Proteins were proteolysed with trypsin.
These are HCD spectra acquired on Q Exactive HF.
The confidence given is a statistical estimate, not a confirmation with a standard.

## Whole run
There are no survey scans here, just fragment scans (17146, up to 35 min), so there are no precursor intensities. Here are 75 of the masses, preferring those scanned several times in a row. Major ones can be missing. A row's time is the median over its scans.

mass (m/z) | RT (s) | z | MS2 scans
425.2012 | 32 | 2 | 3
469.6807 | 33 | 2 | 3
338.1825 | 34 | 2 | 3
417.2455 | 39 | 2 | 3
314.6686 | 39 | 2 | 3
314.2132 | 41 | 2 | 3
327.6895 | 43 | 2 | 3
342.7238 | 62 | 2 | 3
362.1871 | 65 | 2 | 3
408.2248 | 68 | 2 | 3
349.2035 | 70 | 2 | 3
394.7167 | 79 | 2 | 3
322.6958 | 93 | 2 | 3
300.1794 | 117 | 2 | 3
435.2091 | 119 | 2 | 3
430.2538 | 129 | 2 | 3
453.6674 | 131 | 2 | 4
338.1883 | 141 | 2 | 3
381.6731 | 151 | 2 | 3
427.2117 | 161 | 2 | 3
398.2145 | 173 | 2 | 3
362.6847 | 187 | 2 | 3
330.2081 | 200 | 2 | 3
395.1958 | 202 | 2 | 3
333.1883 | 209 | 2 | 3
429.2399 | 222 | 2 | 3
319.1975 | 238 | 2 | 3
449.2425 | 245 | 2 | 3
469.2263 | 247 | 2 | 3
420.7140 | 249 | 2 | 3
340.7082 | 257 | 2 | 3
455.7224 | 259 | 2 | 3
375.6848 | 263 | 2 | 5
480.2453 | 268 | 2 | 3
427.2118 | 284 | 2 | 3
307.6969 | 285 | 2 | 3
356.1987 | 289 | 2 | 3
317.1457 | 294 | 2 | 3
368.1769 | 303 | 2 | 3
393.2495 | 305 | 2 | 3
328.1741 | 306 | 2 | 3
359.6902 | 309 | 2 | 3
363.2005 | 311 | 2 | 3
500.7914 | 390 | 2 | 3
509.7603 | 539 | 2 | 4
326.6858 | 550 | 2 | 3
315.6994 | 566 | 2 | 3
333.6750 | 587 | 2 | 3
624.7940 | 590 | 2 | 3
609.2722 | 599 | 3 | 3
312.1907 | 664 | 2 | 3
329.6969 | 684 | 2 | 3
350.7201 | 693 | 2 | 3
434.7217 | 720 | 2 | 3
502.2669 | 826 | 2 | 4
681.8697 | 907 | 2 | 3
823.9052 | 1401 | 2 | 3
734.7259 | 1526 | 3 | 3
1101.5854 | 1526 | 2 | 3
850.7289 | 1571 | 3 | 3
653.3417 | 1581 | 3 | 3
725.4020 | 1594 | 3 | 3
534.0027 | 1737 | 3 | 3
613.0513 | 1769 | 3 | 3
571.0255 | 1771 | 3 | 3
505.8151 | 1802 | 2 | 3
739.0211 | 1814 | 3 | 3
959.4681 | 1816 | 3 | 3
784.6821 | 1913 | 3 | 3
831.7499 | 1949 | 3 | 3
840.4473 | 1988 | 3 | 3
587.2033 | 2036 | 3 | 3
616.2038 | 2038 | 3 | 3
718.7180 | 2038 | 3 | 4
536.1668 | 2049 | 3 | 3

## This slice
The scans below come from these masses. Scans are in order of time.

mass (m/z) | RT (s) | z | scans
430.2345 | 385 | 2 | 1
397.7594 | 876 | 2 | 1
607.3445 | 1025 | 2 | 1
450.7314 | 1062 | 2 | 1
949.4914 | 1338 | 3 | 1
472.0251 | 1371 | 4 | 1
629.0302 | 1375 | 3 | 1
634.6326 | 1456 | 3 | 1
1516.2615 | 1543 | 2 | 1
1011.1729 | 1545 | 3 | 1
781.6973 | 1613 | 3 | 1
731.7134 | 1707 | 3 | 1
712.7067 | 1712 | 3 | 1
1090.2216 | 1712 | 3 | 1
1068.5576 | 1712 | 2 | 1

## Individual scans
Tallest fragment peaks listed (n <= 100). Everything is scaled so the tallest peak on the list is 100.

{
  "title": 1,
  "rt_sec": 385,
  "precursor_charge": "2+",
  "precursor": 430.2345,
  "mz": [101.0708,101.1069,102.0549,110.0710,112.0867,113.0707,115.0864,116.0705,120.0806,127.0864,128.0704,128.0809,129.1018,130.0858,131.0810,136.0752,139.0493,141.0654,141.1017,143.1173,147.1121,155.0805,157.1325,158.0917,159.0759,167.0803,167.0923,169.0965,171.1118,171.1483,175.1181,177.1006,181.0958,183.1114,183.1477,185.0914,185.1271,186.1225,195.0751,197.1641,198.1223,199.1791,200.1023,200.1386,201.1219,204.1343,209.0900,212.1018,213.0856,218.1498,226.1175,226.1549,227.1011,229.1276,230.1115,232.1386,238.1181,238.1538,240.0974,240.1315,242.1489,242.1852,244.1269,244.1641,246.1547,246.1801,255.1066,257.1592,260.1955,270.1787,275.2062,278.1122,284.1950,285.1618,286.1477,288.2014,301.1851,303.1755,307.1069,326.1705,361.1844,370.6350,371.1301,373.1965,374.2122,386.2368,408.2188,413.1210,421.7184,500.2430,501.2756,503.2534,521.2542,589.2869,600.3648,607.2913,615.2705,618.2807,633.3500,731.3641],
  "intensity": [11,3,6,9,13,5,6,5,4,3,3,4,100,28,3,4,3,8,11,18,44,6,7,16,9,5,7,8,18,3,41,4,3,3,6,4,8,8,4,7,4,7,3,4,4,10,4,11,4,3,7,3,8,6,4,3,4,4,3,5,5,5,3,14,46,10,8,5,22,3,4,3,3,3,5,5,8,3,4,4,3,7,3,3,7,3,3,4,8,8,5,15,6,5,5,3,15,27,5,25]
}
Likeliest peptide: KLDEAQR
Estimated probability: 99%
Not ruled out: none
Fragment annotation: imm. Q (101.0708), a1 (101.1069), imm. E (102.0549), imm. R-NH3 (112.0867), y1-NH3 (158.0917), y1 (175.1181), b2 (242.1852), y2-NH3 (286.1477), y2 (303.1755), y3 (374.2122), prec-NH3++ (421.7184), y4 (503.2534), y5 (618.2807), y6 (731.3641)

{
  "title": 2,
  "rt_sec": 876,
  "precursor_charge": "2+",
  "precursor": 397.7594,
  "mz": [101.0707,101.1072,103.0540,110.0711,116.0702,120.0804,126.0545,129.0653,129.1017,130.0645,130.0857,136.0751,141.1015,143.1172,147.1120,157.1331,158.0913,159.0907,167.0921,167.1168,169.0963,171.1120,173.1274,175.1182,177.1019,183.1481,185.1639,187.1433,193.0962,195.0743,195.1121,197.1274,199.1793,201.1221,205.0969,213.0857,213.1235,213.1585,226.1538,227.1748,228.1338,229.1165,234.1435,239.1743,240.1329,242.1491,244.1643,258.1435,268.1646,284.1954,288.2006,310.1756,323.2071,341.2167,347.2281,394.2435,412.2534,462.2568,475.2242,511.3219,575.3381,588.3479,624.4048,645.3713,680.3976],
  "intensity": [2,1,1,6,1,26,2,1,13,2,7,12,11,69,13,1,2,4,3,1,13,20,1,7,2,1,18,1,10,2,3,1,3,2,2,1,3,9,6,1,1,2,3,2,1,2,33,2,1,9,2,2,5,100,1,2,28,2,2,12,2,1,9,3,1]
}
Likeliest peptide: GLIVAPPK
Estimated probability: 95%
Not ruled out: none
Fragment annotation: imm. K (101.1072), y1-H2O (129.1017), y1-NH3 (130.0857), internal-AP-CO (141.1015), a2 (143.1172), y1 (147.1120), internal-PP-CO (167.1168), internal-AP (169.0963), b2 (171.1120), internal-IV-CO (185.1639), internal-PP (195.1121), internal-LI-CO (199.1793), internal-IV (213.1585), y2-H2O (226.1538), internal-LI (227.1748), y2 (244.1643), internal-VAP (268.1646), b3 (284.1954), y3-H2O (323.2071), y3 (341.2167), y4-H2O (394.2435), y4 (412.2534), y5 (511.3219), y6 (624.4048)

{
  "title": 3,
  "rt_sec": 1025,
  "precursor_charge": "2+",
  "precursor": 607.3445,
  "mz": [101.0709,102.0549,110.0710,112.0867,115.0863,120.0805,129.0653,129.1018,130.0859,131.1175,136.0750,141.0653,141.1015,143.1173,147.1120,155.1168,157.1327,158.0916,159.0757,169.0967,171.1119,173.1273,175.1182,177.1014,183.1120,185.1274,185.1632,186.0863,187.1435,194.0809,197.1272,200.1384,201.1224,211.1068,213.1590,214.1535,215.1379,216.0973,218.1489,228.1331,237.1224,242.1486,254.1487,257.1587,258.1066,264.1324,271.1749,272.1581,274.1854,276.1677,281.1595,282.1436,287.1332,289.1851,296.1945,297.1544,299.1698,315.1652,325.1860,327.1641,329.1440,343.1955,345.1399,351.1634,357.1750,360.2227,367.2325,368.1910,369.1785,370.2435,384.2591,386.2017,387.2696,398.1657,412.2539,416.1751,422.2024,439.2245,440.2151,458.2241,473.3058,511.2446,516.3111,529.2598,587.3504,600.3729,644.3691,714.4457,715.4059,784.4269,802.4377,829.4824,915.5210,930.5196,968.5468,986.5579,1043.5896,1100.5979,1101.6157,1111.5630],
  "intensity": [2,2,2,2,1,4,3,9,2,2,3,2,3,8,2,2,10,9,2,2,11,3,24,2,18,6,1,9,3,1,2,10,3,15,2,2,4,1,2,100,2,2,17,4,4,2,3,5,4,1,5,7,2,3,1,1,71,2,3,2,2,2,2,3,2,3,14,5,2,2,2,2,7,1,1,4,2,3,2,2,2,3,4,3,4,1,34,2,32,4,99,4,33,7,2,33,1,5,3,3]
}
Likeliest peptide: LNALSAGAEIVR
Estimated probability: 99%
Not ruled out: none
Fragment annotation: internal-AG-CO (101.0709), imm. E (102.0549), imm. R-NH3 (112.0867), internal-AG (129.0653), internal-SA-H2O (141.0653), internal-AL-CO (157.1327), y1-NH3 (158.0916), internal-SA (159.0757), internal-LS-CO (173.1273), y1 (175.1182), internal-LS-H2O (183.1120), internal-AL (185.1274), internal-IV-CO (185.1632), internal-NA (186.0863), a2 (200.1384), internal-LS (201.1224), b2-NH3 (211.1068), internal-IV (213.1590), internal-SAG (216.0973), b2 (228.1331), internal-ALS-H2O (254.1487), y2-NH3 (257.1587), internal-GAE (258.1066), a3 (271.1749), internal-ALS (272.1581), y2 (274.1854), b3-H2O (281.1595), b3-NH3 (282.1436), internal-SAGA (287.1332), b3 (299.1698), internal-AGAE (329.1440), internal-ALSA (343.1955), y3-NH3 (370.2435), a4 (384.2591), internal-NALS (386.2017), y3 (387.2696), b4 (412.2539), y4 (516.3111), y5 (587.3504), y6 (644.3691), y7 (715.4059), y8-H2O (784.4269), y8 (802.4377), y9 (915.5210), y10-H2O (968.5468), y10 (986.5579), y11 (1100.5979)

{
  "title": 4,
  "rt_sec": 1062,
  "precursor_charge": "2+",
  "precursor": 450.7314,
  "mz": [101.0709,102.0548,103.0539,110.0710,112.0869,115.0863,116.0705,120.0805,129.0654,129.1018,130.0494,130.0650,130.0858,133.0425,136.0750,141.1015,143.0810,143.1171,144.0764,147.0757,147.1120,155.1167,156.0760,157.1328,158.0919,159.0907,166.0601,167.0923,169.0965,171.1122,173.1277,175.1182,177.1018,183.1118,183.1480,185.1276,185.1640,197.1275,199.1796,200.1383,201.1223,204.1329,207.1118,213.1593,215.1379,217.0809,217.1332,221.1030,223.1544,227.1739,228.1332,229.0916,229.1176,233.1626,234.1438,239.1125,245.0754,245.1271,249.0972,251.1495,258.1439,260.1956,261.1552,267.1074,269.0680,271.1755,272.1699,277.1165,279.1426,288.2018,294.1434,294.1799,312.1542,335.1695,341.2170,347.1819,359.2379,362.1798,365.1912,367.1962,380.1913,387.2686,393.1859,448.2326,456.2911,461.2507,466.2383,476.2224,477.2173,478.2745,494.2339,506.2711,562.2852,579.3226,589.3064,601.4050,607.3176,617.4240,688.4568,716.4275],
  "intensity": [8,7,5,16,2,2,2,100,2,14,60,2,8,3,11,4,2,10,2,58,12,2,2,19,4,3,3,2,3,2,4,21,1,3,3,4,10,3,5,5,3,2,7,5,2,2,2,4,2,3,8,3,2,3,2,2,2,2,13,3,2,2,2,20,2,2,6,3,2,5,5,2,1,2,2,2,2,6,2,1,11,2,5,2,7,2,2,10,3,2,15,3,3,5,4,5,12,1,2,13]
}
Likeliest peptide: EHLNLFQ
Estimated probability: 95%
Not ruled out: none
Fragment annotation: imm. Q (101.0709), a1 (102.0548), imm. H (110.0710), imm. F (120.0805), y1-H2O (129.0654), y1-NH3 (130.0494), y1 (147.0757), internal-LN-CO (200.1383), internal-HL-CO (223.1544), internal-LN (228.1332), a2 (239.1125), b2-H2O (249.0972), internal-HL (251.1495), b2 (267.1074), y2-NH3 (277.1165), y2 (294.1434), internal-LNL (341.2170), b3-H2O (362.1798), internal-HLN (365.1912), b3 (380.1913), a4 (466.2383), b4-H2O (476.2224), internal-HLNL (478.2745), b4 (494.2339), a5 (579.3226), b5-H2O (589.3064), b5 (607.3176)

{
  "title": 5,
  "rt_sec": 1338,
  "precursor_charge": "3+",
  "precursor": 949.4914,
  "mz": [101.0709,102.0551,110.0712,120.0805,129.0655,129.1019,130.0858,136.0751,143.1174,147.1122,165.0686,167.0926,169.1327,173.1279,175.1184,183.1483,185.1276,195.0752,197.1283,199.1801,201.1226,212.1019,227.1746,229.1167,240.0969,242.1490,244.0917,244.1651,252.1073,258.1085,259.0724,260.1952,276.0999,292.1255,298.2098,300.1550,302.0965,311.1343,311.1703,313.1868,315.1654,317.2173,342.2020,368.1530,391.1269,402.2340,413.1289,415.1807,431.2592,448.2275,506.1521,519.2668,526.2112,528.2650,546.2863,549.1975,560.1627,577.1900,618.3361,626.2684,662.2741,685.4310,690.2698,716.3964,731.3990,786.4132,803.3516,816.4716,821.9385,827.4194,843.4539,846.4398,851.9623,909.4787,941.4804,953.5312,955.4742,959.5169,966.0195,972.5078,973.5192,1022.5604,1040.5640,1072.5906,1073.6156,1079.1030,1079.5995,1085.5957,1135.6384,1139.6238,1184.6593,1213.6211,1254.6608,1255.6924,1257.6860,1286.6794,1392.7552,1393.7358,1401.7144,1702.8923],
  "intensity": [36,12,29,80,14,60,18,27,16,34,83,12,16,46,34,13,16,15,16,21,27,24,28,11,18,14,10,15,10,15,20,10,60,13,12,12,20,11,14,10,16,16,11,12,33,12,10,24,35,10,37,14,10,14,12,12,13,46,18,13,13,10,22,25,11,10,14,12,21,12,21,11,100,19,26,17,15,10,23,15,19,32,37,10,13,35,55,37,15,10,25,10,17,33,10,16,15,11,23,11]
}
Likeliest peptide: M(+15.99)QDDAIIILDPVNHAVIQQGLDNGIK
Estimated probability: 99%
Not ruled out: none
Fragment annotation: imm. Q (101.0709), imm. H (110.0712), y1-H2O (129.1019), y1-NH3 (130.0858), y1 (147.1122), b2-CH4SO (212.1019), b2-NH3 (259.0724), y2 (260.1952), b2 (276.0999), internal-AII (298.2098), internal-DAI (300.1550), internal-DDA (302.0965), internal-PVN (311.1703), y3 (317.2173), internal-ILD (342.2020), b3 (391.1269), internal-DDAI (415.1807), y4 (431.2592), internal-PVNH (448.2275), b4 (506.1521), internal-PVNHA (519.2668), y5 (546.2863), a5 (549.1975), b5-NH3 (560.1627), b5 (577.1900), internal-PVNHAV (618.3361), a6 (662.2741), b6 (690.2698), y7 (716.3964), b7 (803.3516), y8-NH3 (827.4194), y16-NH3++ (843.4539), y16++ (851.9623), y17++ (909.4787), y9-NH3 (955.4742), y18++ (966.0195), y9 (972.5078), y19++ (1022.5604), y20++ (1079.1030), y20++ isotope (1079.5995), y10 (1085.5957), y21++ (1135.6384), y11 (1184.6593), y12 (1255.6924), y13 (1392.7552)

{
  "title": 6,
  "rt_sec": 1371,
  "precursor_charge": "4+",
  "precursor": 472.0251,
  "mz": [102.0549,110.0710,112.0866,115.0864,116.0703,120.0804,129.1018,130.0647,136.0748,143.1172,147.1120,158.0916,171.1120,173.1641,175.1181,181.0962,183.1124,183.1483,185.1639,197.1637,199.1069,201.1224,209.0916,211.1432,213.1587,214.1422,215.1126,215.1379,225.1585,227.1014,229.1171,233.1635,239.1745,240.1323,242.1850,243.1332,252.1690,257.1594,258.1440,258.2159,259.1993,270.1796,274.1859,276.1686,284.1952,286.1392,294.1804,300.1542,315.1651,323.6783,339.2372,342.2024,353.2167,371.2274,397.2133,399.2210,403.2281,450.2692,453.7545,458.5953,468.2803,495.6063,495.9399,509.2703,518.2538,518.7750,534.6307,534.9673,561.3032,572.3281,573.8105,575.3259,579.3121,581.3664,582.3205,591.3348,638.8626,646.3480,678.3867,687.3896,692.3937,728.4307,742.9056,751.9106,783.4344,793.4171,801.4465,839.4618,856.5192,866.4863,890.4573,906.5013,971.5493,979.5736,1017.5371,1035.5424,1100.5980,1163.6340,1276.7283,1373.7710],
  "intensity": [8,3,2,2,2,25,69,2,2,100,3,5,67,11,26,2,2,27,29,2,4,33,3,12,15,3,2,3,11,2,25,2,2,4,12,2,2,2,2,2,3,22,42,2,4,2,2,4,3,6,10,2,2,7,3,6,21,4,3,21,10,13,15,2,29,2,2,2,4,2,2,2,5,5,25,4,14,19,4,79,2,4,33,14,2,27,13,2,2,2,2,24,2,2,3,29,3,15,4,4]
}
Likeliest peptide: LGLVEPLKELFKDEVR
Estimated probability: 99%
Not ruled out: none
Fragment annotation: imm. E (102.0549), imm. R-NH3 (112.0866), imm. F (120.0804), a2 (143.1172), y1-NH3 (158.0916), b2 (171.1120), y1 (175.1181), internal-PL-CO (183.1483), internal-LV-CO (185.1639), internal-EP-CO (199.1069), internal-VE-CO (201.1224), internal-EP-H2O (209.0916), internal-PL (211.1432), internal-LV (213.1587), internal-EL-CO (215.1379), internal-EP (227.1014), internal-VE (229.1171), internal-KE-H2O (240.1323), internal-LK (242.1850), internal-EL (243.1332), y2-NH3 (257.1594), internal-KE (258.1440), internal-GLV (270.1796), y2 (274.1859), internal-FK (276.1686), b3 (284.1952), y5-NH3++ (315.1651), y5++ (323.6783), internal-PLK (339.2372), internal-LVE (342.2024), internal-LKE-H2O (353.2167), internal-LKE (371.2274), y6++ (397.2133), internal-GLVE (399.2210), y3 (403.2281), y7++ (453.7545), y11+++ (458.5953), internal-EPLK (468.2803), y8-H2O++ (509.2703), y4 (518.2538), y13+++ (534.6307), y13+++ isotope (534.9673), y14+++ (572.3281), y9-NH3++ (573.8105), internal-PLKEL (581.3664), y9++ (582.3205), y15+++ (591.3348), y10++ (638.8626), y5 (646.3480), y11-H2O++ (678.3867), y11++ (687.3896), internal-PLKELF (728.4307), y12-H2O++ (742.9056), y12++ (751.9106), y6 (793.4171), y13++ (801.4465), y7 (906.5013), b9 (979.5736), y8-H2O (1017.5371), y8 (1035.5424), y9 (1163.6340), y10 (1276.7283), y11 (1373.7710)

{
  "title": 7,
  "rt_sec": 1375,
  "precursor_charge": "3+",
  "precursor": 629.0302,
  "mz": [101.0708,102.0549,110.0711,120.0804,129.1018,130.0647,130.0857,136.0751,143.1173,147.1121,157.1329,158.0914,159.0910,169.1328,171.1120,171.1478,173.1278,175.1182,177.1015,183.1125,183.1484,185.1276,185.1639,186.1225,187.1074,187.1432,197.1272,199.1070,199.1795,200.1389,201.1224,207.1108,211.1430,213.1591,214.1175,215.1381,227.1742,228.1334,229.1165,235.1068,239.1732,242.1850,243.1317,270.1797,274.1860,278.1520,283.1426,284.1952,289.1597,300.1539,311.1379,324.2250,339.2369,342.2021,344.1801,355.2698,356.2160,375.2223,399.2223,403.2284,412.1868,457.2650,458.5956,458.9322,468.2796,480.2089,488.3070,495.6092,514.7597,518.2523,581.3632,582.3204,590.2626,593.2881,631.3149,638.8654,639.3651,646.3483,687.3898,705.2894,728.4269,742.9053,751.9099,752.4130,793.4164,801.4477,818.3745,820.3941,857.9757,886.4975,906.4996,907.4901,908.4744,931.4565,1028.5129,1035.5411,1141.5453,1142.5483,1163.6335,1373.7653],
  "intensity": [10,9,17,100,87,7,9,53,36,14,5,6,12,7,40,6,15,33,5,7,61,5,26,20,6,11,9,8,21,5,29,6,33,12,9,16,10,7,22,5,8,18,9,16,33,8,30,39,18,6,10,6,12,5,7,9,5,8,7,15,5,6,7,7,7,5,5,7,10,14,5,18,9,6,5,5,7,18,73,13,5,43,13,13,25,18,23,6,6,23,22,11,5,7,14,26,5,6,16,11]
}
The same neutral mass as scan 6, in a different charge state and at about the same time. Recurring here: that scan's y8, y9, y9++, y10++, y11, y11++, y12++ and y13++.
Likeliest peptide: LGLVEPLKELFKDEVR
Estimated probability: 99%
Not ruled out: none
Fragment annotation: imm. E (102.0549), imm. F (120.0804), a2 (143.1173), y1-NH3 (158.0914), b2 (171.1120), y1 (175.1182), internal-GLV (270.1797), y2 (274.1860), b3 (284.1952), internal-PLK (339.2369), internal-LVE (342.2021), internal-GLVE (399.2223), y3 (403.2284), internal-EPLK (468.2796), y4 (518.2523), internal-PLKEL (581.3632), y9++ (582.3204), y10++ (638.8654), y10++ isotope (639.3651), y5 (646.3483), y11++ (687.3898), internal-PLKELF (728.4269), y12-H2O++ (742.9053), y12++ (751.9099), y12++ isotope (752.4130), y6 (793.4164), y13++ (801.4477), y15++ (886.4975), y7 (906.4996), y8 (1035.5411), y9 (1163.6335), y11 (1373.7653)

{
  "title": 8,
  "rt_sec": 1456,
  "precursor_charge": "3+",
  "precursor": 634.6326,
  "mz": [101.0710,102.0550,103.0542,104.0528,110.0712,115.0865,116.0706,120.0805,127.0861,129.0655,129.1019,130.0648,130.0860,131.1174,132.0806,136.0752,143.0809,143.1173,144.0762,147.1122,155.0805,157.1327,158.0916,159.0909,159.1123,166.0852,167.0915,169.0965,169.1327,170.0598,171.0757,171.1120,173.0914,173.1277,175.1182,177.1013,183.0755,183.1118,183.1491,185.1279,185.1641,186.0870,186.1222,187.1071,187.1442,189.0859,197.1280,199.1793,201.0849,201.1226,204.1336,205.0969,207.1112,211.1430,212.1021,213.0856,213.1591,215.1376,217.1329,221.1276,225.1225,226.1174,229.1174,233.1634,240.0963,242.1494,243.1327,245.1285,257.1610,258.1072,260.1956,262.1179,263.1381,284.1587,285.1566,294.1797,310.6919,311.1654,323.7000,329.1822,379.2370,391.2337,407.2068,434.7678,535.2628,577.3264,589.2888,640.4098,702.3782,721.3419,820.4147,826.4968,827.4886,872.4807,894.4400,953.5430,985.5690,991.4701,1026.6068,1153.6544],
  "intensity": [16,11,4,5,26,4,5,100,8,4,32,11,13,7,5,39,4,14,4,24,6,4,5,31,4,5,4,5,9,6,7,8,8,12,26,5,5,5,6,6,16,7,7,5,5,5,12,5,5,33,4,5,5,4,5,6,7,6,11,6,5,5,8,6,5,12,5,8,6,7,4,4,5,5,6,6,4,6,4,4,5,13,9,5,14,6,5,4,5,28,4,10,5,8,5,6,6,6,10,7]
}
Likeliest peptide: QEIETYFGNVWQTMR
Estimated probability: 99%
Not ruled out: none
Fragment annotation: a1 (101.0710), imm. E (102.0550), imm. M (104.0528), imm. F (120.0805), imm. Y (136.0752), y1-NH3 (158.0916), imm. W (159.0909), y1 (175.1182), b2-H2O (240.0963), b2 (258.1072), y3 (407.2068), y4 (535.2628), y5 (721.3419), y6 (820.4147), y8 (991.4701)
Probably co-isolated: AGGVIGILGELDR, charge 2, m/z 635.36; its peaks: b2 (129.0655), b3 (186.0870), b4 (285.1566), y5 (589.2888), y6 (702.3782), y8 (872.4807), y9 (985.5690)

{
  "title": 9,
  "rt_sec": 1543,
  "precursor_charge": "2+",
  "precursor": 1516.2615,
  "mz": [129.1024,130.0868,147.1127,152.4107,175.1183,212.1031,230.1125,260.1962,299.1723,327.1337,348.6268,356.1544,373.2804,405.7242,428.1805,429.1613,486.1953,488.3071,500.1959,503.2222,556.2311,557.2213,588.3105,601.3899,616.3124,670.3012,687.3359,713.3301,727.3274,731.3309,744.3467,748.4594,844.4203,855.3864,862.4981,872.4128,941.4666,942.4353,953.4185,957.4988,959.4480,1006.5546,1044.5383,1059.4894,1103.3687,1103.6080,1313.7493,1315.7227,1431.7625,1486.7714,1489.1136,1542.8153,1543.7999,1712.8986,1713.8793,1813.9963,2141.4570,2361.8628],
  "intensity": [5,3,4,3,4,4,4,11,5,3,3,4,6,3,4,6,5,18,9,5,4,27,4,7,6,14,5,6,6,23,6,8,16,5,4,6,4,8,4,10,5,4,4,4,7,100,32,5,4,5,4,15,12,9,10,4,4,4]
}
Likeliest peptide: QTTDAGLGQSTC(+57.02)VGIGGDPIPGSNFIDILK
Estimated probability: 90%
Not ruled out: none
Fragment annotation: y1-H2O (129.1024), y1-NH3 (130.0868), y1 (147.1127), b2-H2O (212.1031), b2 (230.1125), y2 (260.1962), internal-LGQ (299.1723), internal-PGSN (356.1544), y3 (373.2804), b4-H2O (428.1805), b4-NH3 (429.1613), y4 (488.3071), b5-NH3 (500.1959), internal-PGSNF (503.2222), b6-H2O (556.2311), b6-NH3 (557.2213), y5 (601.3899), internal-PGSNFI (616.3124), b7-NH3 (670.3012), b7 (687.3359), b8-NH3 (727.3274), b8 (744.3467), y6 (748.4594), a9 (844.4203), b9-NH3 (855.3864), y7 (862.4981), b9 (872.4128), b10 (959.4480), y9 (1006.5546), y10 (1103.6080), y12 (1313.7493), y15 (1542.8153), y17 (1712.8986)

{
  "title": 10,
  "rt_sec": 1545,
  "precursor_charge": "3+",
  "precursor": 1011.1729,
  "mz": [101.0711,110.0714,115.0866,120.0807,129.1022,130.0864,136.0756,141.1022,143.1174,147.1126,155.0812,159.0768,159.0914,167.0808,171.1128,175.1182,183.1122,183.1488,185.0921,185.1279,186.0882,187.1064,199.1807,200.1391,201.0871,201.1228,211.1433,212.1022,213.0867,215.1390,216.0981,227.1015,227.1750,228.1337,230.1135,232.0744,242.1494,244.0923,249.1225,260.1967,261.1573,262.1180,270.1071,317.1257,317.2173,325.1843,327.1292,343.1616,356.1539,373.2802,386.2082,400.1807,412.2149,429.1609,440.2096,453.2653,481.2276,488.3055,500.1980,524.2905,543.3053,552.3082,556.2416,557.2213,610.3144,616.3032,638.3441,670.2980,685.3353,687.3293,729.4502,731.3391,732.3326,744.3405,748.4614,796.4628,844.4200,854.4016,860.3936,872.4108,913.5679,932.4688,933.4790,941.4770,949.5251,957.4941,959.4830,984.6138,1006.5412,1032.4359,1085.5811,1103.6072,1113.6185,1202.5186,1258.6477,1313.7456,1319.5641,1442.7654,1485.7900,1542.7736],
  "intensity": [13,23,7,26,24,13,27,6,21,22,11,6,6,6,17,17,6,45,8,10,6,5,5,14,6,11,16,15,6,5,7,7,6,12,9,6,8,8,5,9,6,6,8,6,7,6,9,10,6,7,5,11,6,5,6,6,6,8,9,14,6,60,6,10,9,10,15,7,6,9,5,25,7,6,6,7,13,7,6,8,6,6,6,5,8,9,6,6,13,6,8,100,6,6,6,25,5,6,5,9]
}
The same neutral mass as scan 9, at another charge and at about the same time. Recurring here: scan 9's b9, y1, y2, y3, y4, y6, y10 and y12.
Likeliest peptide: QTTDAGLGQSTC(+57.02)VGIGGDPIPGSNFIDILK
Estimated probability: 99%
Not ruled out: none
Fragment annotation: a1 (101.0711), imm. F (120.0807), y1-H2O (129.1022), y1-NH3 (130.0864), y1 (147.1126), b2-H2O (212.1022), b2-NH3 (213.0867), internal-GLG (228.1337), b2 (230.1135), internal-AGL (242.1494), internal-DAG (244.0923), y2 (260.1967), internal-GDP (270.1071), internal-C(+57.02)VG (317.1257), internal-GGDP (327.1292), internal-IGGD (343.1616), internal-PGSN (356.1539), y3 (373.2802), b4-NH3 (429.1609), y4 (488.3055), b5-NH3 (500.1980), y10-H2O++ (543.3053), y10++ (552.3082), b6-H2O (556.2416), b6-NH3 (557.2213), internal-PGSNFI (616.3032), b7-NH3 (670.2980), b7 (687.3293), y6 (748.4614), a9 (844.4200), b9-H2O (854.4016), b9 (872.4108), y8 (949.5251), y10 (1103.6072), b12-H2O (1202.5186), y12 (1313.7456), y14 (1485.7900)

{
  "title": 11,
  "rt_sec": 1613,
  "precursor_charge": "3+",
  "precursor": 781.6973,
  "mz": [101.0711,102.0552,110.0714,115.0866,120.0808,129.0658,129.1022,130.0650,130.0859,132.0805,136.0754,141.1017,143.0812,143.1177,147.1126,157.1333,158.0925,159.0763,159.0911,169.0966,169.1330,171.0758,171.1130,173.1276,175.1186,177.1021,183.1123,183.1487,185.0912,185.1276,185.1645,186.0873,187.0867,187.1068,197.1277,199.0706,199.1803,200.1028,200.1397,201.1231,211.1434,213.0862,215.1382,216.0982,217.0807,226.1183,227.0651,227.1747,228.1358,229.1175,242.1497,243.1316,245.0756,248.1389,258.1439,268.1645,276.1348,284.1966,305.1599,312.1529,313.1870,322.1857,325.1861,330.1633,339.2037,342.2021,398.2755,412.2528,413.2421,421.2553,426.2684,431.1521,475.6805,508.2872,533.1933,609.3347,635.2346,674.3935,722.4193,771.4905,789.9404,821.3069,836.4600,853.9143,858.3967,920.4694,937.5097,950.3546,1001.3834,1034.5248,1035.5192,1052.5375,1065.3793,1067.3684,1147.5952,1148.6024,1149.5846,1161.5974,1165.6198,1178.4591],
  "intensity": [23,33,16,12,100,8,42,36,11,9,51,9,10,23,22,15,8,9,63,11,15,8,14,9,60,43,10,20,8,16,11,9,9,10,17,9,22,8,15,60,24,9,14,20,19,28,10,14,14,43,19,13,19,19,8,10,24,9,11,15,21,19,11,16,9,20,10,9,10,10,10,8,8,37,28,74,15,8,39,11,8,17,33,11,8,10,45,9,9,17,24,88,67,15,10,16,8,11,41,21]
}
Likeliest peptide: M(+15.99)KDDEWEDILDTNLTSVFR
Estimated probability: 99%
Not ruled out: none
Fragment annotation: imm. E (102.0552), imm. F (120.0808), y1-NH3 (158.0925), imm. W (159.0911), internal-SV-H2O (169.0966), y1 (175.1186), internal-SV (187.1068), internal-LT-H2O (197.1277), internal-DT-H2O (199.0706), internal-IL-CO (199.1803), internal-NL-CO (200.1397), internal-DI-CO (201.1231), internal-LT (215.1382), internal-TN (216.0982), internal-DT (217.0807), internal-DE-H2O (227.0651), internal-IL (227.1747), internal-NL (228.1358), internal-DI (229.1175), internal-DE (245.0756), a2 (248.1389), b2 (276.1348), y2-NH3 (305.1599), internal-LDT-H2O (312.1529), y2 (322.1857), internal-LDT (330.1633), internal-DIL (342.2021), y3 (421.2553), internal-DEW (431.1521), b7++ (475.6805), y4 (508.2872), b8++ (533.1933), y5 (609.3347), b5 (635.2346), y6 (722.4193), b6 (821.3069), y7 (836.4600), y8 (937.5097), b7 (950.3546), b8-CH4SO (1001.3834), y9-H2O (1034.5248), y9 (1052.5375), b8 (1065.3793), y10-NH3 (1148.6024), y10 (1165.6198), b9 (1178.4591)

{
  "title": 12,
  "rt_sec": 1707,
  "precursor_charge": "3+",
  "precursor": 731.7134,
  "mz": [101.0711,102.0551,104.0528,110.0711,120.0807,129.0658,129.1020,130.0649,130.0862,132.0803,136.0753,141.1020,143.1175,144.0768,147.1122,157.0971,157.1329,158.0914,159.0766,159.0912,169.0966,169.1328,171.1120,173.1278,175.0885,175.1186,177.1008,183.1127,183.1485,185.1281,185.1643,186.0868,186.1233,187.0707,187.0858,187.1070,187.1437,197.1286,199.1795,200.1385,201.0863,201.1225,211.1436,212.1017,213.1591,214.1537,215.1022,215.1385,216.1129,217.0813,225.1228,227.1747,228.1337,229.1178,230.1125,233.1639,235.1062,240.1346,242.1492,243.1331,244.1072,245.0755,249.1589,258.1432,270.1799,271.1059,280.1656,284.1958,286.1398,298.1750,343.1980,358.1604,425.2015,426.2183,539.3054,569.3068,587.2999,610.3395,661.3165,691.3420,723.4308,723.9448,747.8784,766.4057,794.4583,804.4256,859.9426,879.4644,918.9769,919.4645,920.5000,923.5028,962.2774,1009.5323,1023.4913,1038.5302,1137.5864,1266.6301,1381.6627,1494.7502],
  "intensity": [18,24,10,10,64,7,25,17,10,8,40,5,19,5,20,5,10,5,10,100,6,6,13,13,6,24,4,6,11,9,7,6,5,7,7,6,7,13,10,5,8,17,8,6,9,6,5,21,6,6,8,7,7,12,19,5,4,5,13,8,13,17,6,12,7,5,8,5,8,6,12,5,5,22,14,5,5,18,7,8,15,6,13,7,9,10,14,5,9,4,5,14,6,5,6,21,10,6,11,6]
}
Likeliest peptide: LGWTQLLDEVDEALALGH(+57.02)R
Estimated probability: 75%
Not ruled out: something else - 25%
Fragment annotation: imm. Q (101.0711), imm. E (102.0551), imm. H (110.0711), a2 (143.1175), y1-NH3 (158.0914), imm. W (159.0912), b2 (171.1120), y1 (175.1186), internal-ALG (242.1492), internal-TQL (343.1980), internal-LDE (358.1604), y3 (426.2183), y4 (539.3054), y10++ (569.3068), y5 (610.3395), y12++ (691.3420), y6 (723.4308), y13++ (747.8784), y7 (794.4583), y14++ (804.4256), y15-NH3++ (859.9426), y16++ (918.9769), y8 (923.5028), y9 (1038.5302), y10 (1137.5864), y11 (1266.6301), y12 (1381.6627), y13 (1494.7502)

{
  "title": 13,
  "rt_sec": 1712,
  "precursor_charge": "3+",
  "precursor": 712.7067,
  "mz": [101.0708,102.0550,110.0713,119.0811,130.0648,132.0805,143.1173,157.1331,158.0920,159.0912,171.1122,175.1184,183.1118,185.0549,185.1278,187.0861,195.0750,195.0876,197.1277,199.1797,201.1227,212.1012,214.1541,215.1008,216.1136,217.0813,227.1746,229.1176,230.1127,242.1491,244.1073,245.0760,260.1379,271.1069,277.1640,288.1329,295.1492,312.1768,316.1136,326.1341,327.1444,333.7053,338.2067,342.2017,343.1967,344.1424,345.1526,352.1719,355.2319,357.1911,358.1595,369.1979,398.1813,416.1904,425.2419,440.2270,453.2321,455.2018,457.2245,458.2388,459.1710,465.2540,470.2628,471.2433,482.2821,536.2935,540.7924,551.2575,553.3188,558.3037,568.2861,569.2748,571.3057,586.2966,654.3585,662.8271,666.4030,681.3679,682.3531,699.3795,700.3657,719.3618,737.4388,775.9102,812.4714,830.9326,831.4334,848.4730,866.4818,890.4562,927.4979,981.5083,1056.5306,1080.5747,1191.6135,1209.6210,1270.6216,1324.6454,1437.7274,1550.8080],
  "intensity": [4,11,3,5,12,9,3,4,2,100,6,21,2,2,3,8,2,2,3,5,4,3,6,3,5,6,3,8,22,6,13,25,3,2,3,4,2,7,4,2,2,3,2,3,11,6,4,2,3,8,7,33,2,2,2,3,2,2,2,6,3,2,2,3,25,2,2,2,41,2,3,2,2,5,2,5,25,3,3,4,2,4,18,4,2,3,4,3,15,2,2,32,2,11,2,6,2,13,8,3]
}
Likeliest peptide: LGWTQLLDEVDEALALGHR
Estimated probability: 99%
Not ruled out: none
Fragment annotation: imm. Q (101.0708), imm. E (102.0550), imm. H (110.0713), a2 (143.1173), internal-AL-CO (157.1331), y1-NH3 (158.0920), imm. W (159.0912), b2 (171.1122), y1 (175.1184), internal-AL (185.1278), internal-GH (195.0876), internal-LL-CO (199.1797), internal-LD-CO (201.1227), internal-TQ-H2O (212.1012), internal-QL-CO (214.1541), internal-VD (215.1008), internal-GW-CO (216.1136), internal-DE-CO (217.0813), internal-LL (227.1746), internal-LD (229.1176), internal-TQ (230.1127), internal-QL (242.1491), internal-GW (244.1073), internal-DE (245.0760), internal-WT-CO (260.1379), y5++ (277.1640), internal-WT (288.1329), y2-NH3 (295.1492), y2 (312.1768), internal-DEA (316.1136), internal-DEV-H2O (326.1341), internal-GWT-H2O (327.1444), y6++ (333.7053), internal-LLD (342.2017), internal-TQL (343.1967), internal-DEV (344.1424), internal-GWT (345.1526), y3-NH3 (352.1719), internal-QLL (355.2319), b3 (357.1911), internal-LDE (358.1595), y3 (369.1979), internal-WTQ-H2O (398.1813), internal-WTQ (416.1904), b4-H2O (440.2270), internal-LDEV (457.2245), b4 (458.2388), internal-DEVD (459.1710), y4-NH3 (465.2540), internal-QLLD (470.2628), internal-LLDE (471.2433), y4 (482.2821), y5-NH3 (536.2935), y10++ (540.7924), y5 (553.3188), a5 (558.3037), b5-H2O (568.2861), b5-NH3 (569.2748), b5 (586.2966), y12++ (662.8271), y6 (666.4030), b6-H2O (681.3679), b6-NH3 (682.3531), b6 (699.3795), y13++ (719.3618), y7 (737.4388), y14++ (775.9102), b7 (812.4714), y15-H2O++ (830.9326), y15-NH3++ (831.4334), y8-H2O (848.4730), y8 (866.4818), y16++ (890.4562), b8 (927.4979), y9 (981.5083), b9 (1056.5306), y10 (1080.5747), y11-H2O (1191.6135), y11 (1209.6210), b11 (1270.6216), y12 (1324.6454), y13 (1437.7274), y14 (1550.8080)

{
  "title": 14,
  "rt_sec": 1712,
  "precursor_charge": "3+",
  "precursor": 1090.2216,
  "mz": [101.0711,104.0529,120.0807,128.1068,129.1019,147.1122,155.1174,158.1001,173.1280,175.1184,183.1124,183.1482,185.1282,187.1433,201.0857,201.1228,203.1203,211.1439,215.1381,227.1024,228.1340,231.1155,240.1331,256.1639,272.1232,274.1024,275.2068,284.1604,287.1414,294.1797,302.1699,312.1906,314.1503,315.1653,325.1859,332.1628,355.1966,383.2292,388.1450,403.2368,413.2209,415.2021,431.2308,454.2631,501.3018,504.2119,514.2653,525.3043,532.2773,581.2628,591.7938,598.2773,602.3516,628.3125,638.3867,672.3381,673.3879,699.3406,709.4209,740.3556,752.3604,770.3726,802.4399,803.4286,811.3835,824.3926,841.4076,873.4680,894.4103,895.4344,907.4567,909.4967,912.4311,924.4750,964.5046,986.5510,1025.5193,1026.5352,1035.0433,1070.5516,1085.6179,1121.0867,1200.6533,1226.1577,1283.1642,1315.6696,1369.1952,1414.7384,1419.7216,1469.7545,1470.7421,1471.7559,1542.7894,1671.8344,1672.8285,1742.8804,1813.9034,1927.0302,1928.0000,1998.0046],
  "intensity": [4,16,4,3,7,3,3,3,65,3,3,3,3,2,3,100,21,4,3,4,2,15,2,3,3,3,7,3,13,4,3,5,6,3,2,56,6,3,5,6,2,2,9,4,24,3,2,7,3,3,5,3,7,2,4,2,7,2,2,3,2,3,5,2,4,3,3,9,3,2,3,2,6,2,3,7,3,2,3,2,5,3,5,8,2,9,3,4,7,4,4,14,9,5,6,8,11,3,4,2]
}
Likeliest peptide: TVMVTGDNPLTAAAIAAEAGVDDVLAEATPEKK
Estimated probability: 99%
Not ruled out: none
Fragment annotation: imm. M (104.0529), y1-H2O (129.1019), y1 (147.1122), a2 (173.1280), b2-H2O (183.1124), internal-PL-CO (183.1482), internal-AI (185.1282), internal-LT-CO (187.1433), internal-AE (201.0857), b2 (201.1228), internal-VM-CO (203.1203), internal-PL (211.1439), internal-LT (215.1381), internal-PE (227.1024), internal-AGV (228.1340), internal-VM (231.1155), internal-AAI (256.1639), internal-AAE (272.1232), internal-TGD (274.1024), y2 (275.2068), internal-PLT-H2O (294.1797), internal-PLT (312.1906), b3-H2O (314.1503), internal-TAAA (315.1653), internal-NPL (325.1859), b3 (332.1628), internal-PEK (355.1966), internal-PLTA (383.2292), internal-TGDN (388.1450), a4 (403.2368), b4-H2O (413.2209), b4 (431.2308), internal-PLTAA (454.2631), y4 (501.3018), b5-H2O (514.2653), internal-PLTAAA (525.3043), b5 (532.2773), y5 (602.3516), y6 (673.3879), y7 (802.4399), y8 (873.4680), y18++ (907.4567), y9 (986.5510), y21-NH3++ (1026.5352), y21++ (1035.0433), y22++ (1070.5516), y10 (1085.6179), y23++ (1121.0867), y11 (1200.6533), y25++ (1226.1577), y26++ (1283.1642), y12 (1315.6696), y28++ (1369.1952), y13 (1414.7384), y29++ (1419.7216), y14 (1471.7559), y15 (1542.7894), y16 (1671.8344), y16 isotope (1672.8285), y17 (1742.8804), y18 (1813.9034), y20 (1998.0046)

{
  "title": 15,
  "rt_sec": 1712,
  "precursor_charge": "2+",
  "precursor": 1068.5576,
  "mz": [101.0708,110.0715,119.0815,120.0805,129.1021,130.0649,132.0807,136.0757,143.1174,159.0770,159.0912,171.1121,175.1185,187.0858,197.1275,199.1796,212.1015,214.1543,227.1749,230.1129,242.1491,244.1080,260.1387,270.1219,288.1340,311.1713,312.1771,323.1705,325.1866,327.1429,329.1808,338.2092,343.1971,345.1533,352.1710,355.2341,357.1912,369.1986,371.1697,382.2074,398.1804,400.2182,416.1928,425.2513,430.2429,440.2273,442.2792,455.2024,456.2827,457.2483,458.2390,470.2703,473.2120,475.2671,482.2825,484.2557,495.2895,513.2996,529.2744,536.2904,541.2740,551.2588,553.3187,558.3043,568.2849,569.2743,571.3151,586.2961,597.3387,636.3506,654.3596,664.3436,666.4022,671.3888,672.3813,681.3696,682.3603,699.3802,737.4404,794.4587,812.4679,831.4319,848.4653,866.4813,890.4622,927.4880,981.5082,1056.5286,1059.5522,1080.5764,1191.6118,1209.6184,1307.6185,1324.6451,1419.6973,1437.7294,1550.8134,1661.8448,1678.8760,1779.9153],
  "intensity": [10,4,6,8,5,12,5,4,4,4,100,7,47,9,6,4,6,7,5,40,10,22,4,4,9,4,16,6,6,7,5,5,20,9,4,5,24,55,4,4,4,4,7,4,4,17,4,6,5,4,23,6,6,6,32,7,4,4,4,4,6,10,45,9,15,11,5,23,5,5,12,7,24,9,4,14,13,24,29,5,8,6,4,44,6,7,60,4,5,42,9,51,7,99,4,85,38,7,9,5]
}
Same neutral mass as scan 13, in a different charge state and at about the same time. Shared peaks include that scan's y8, y9, y10, y11, y12, y13, y14 and y16++.
Likeliest peptide: LGWTQLLDEVDEALALGHR
Estimated probability: 99%
Not ruled out: none
Fragment annotation: imm. Q (101.0708), imm. H (110.0715), a2 (143.1174), imm. W (159.0912), b2 (171.1121), y1 (175.1185), internal-LL-CO (199.1796), internal-TQ-H2O (212.1015), internal-QL-CO (214.1543), internal-LL (227.1749), internal-TQ (230.1129), internal-QL (242.1491), internal-GW (244.1080), internal-WT-CO (260.1387), internal-WT-H2O (270.1219), internal-WT (288.1340), y2 (312.1771), internal-TQL-H2O (325.1866), internal-GWT-H2O (327.1429), internal-TQL (343.1971), internal-GWT (345.1533), y3-NH3 (352.1710), internal-QLL (355.2341), b3 (357.1912), y3 (369.1986), internal-WTQ-H2O (398.1804), internal-WTQ (416.1928), a4 (430.2429), b4-H2O (440.2273), internal-TQLL (456.2827), b4 (458.2390), internal-GWTQ (473.2120), y4 (482.2825), internal-WTQL (529.2744), y5-NH3 (536.2904), y5 (553.3187), a5 (558.3043), b5-H2O (568.2849), b5-NH3 (569.2743), b5 (586.2961), y6 (666.4022), a6 (671.3888), b6-H2O (681.3696), b6-NH3 (682.3603), b6 (699.3802), y7 (737.4404), b7-H2O (794.4587), b7 (812.4679), y15-NH3++ (831.4319), y8-H2O (848.4653), y8 (866.4813), y16++ (890.4622), b8 (927.4880), y9 (981.5082), b9 (1056.5286), prec-H2O++ (1059.5522), y10 (1080.5764), y11-H2O (1191.6118), y11 (1209.6184), y12-NH3 (1307.6185), y12 (1324.6451), y13 (1437.7294), y14 (1550.8134), y15-NH3 (1661.8448), y15 (1678.8760), y16 (1779.9153)

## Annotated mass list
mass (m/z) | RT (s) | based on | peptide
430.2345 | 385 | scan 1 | KLDEAQR
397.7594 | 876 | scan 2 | GLIVAPPK
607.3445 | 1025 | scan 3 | LNALSAGAEIVR
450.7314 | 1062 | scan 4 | EHLNLFQ
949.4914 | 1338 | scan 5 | M(+15.99)QDDAIIILDPVNHAVIQQGLDNGIK
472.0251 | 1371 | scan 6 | LGLVEPLKELFKDEVR
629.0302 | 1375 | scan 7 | LGLVEPLKELFKDEVR
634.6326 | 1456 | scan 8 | QEIETYFGNVWQTMR
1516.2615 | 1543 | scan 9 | QTTDAGLGQSTC(+57.02)VGIGGDPIPGSNFIDILK
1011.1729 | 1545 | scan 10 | QTTDAGLGQSTC(+57.02)VGIGGDPIPGSNFIDILK
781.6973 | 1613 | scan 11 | M(+15.99)KDDEWEDILDTNLTSVFR
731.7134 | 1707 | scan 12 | LGWTQLLDEVDEALALGH(+57.02)R (uncertain)
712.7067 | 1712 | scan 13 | LGWTQLLDEVDEALALGHR
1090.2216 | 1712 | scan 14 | TVMVTGDNPLTAAAIAAEAGVDDVLAEATPEKK
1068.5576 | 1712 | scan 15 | LGWTQLLDEVDEALALGHR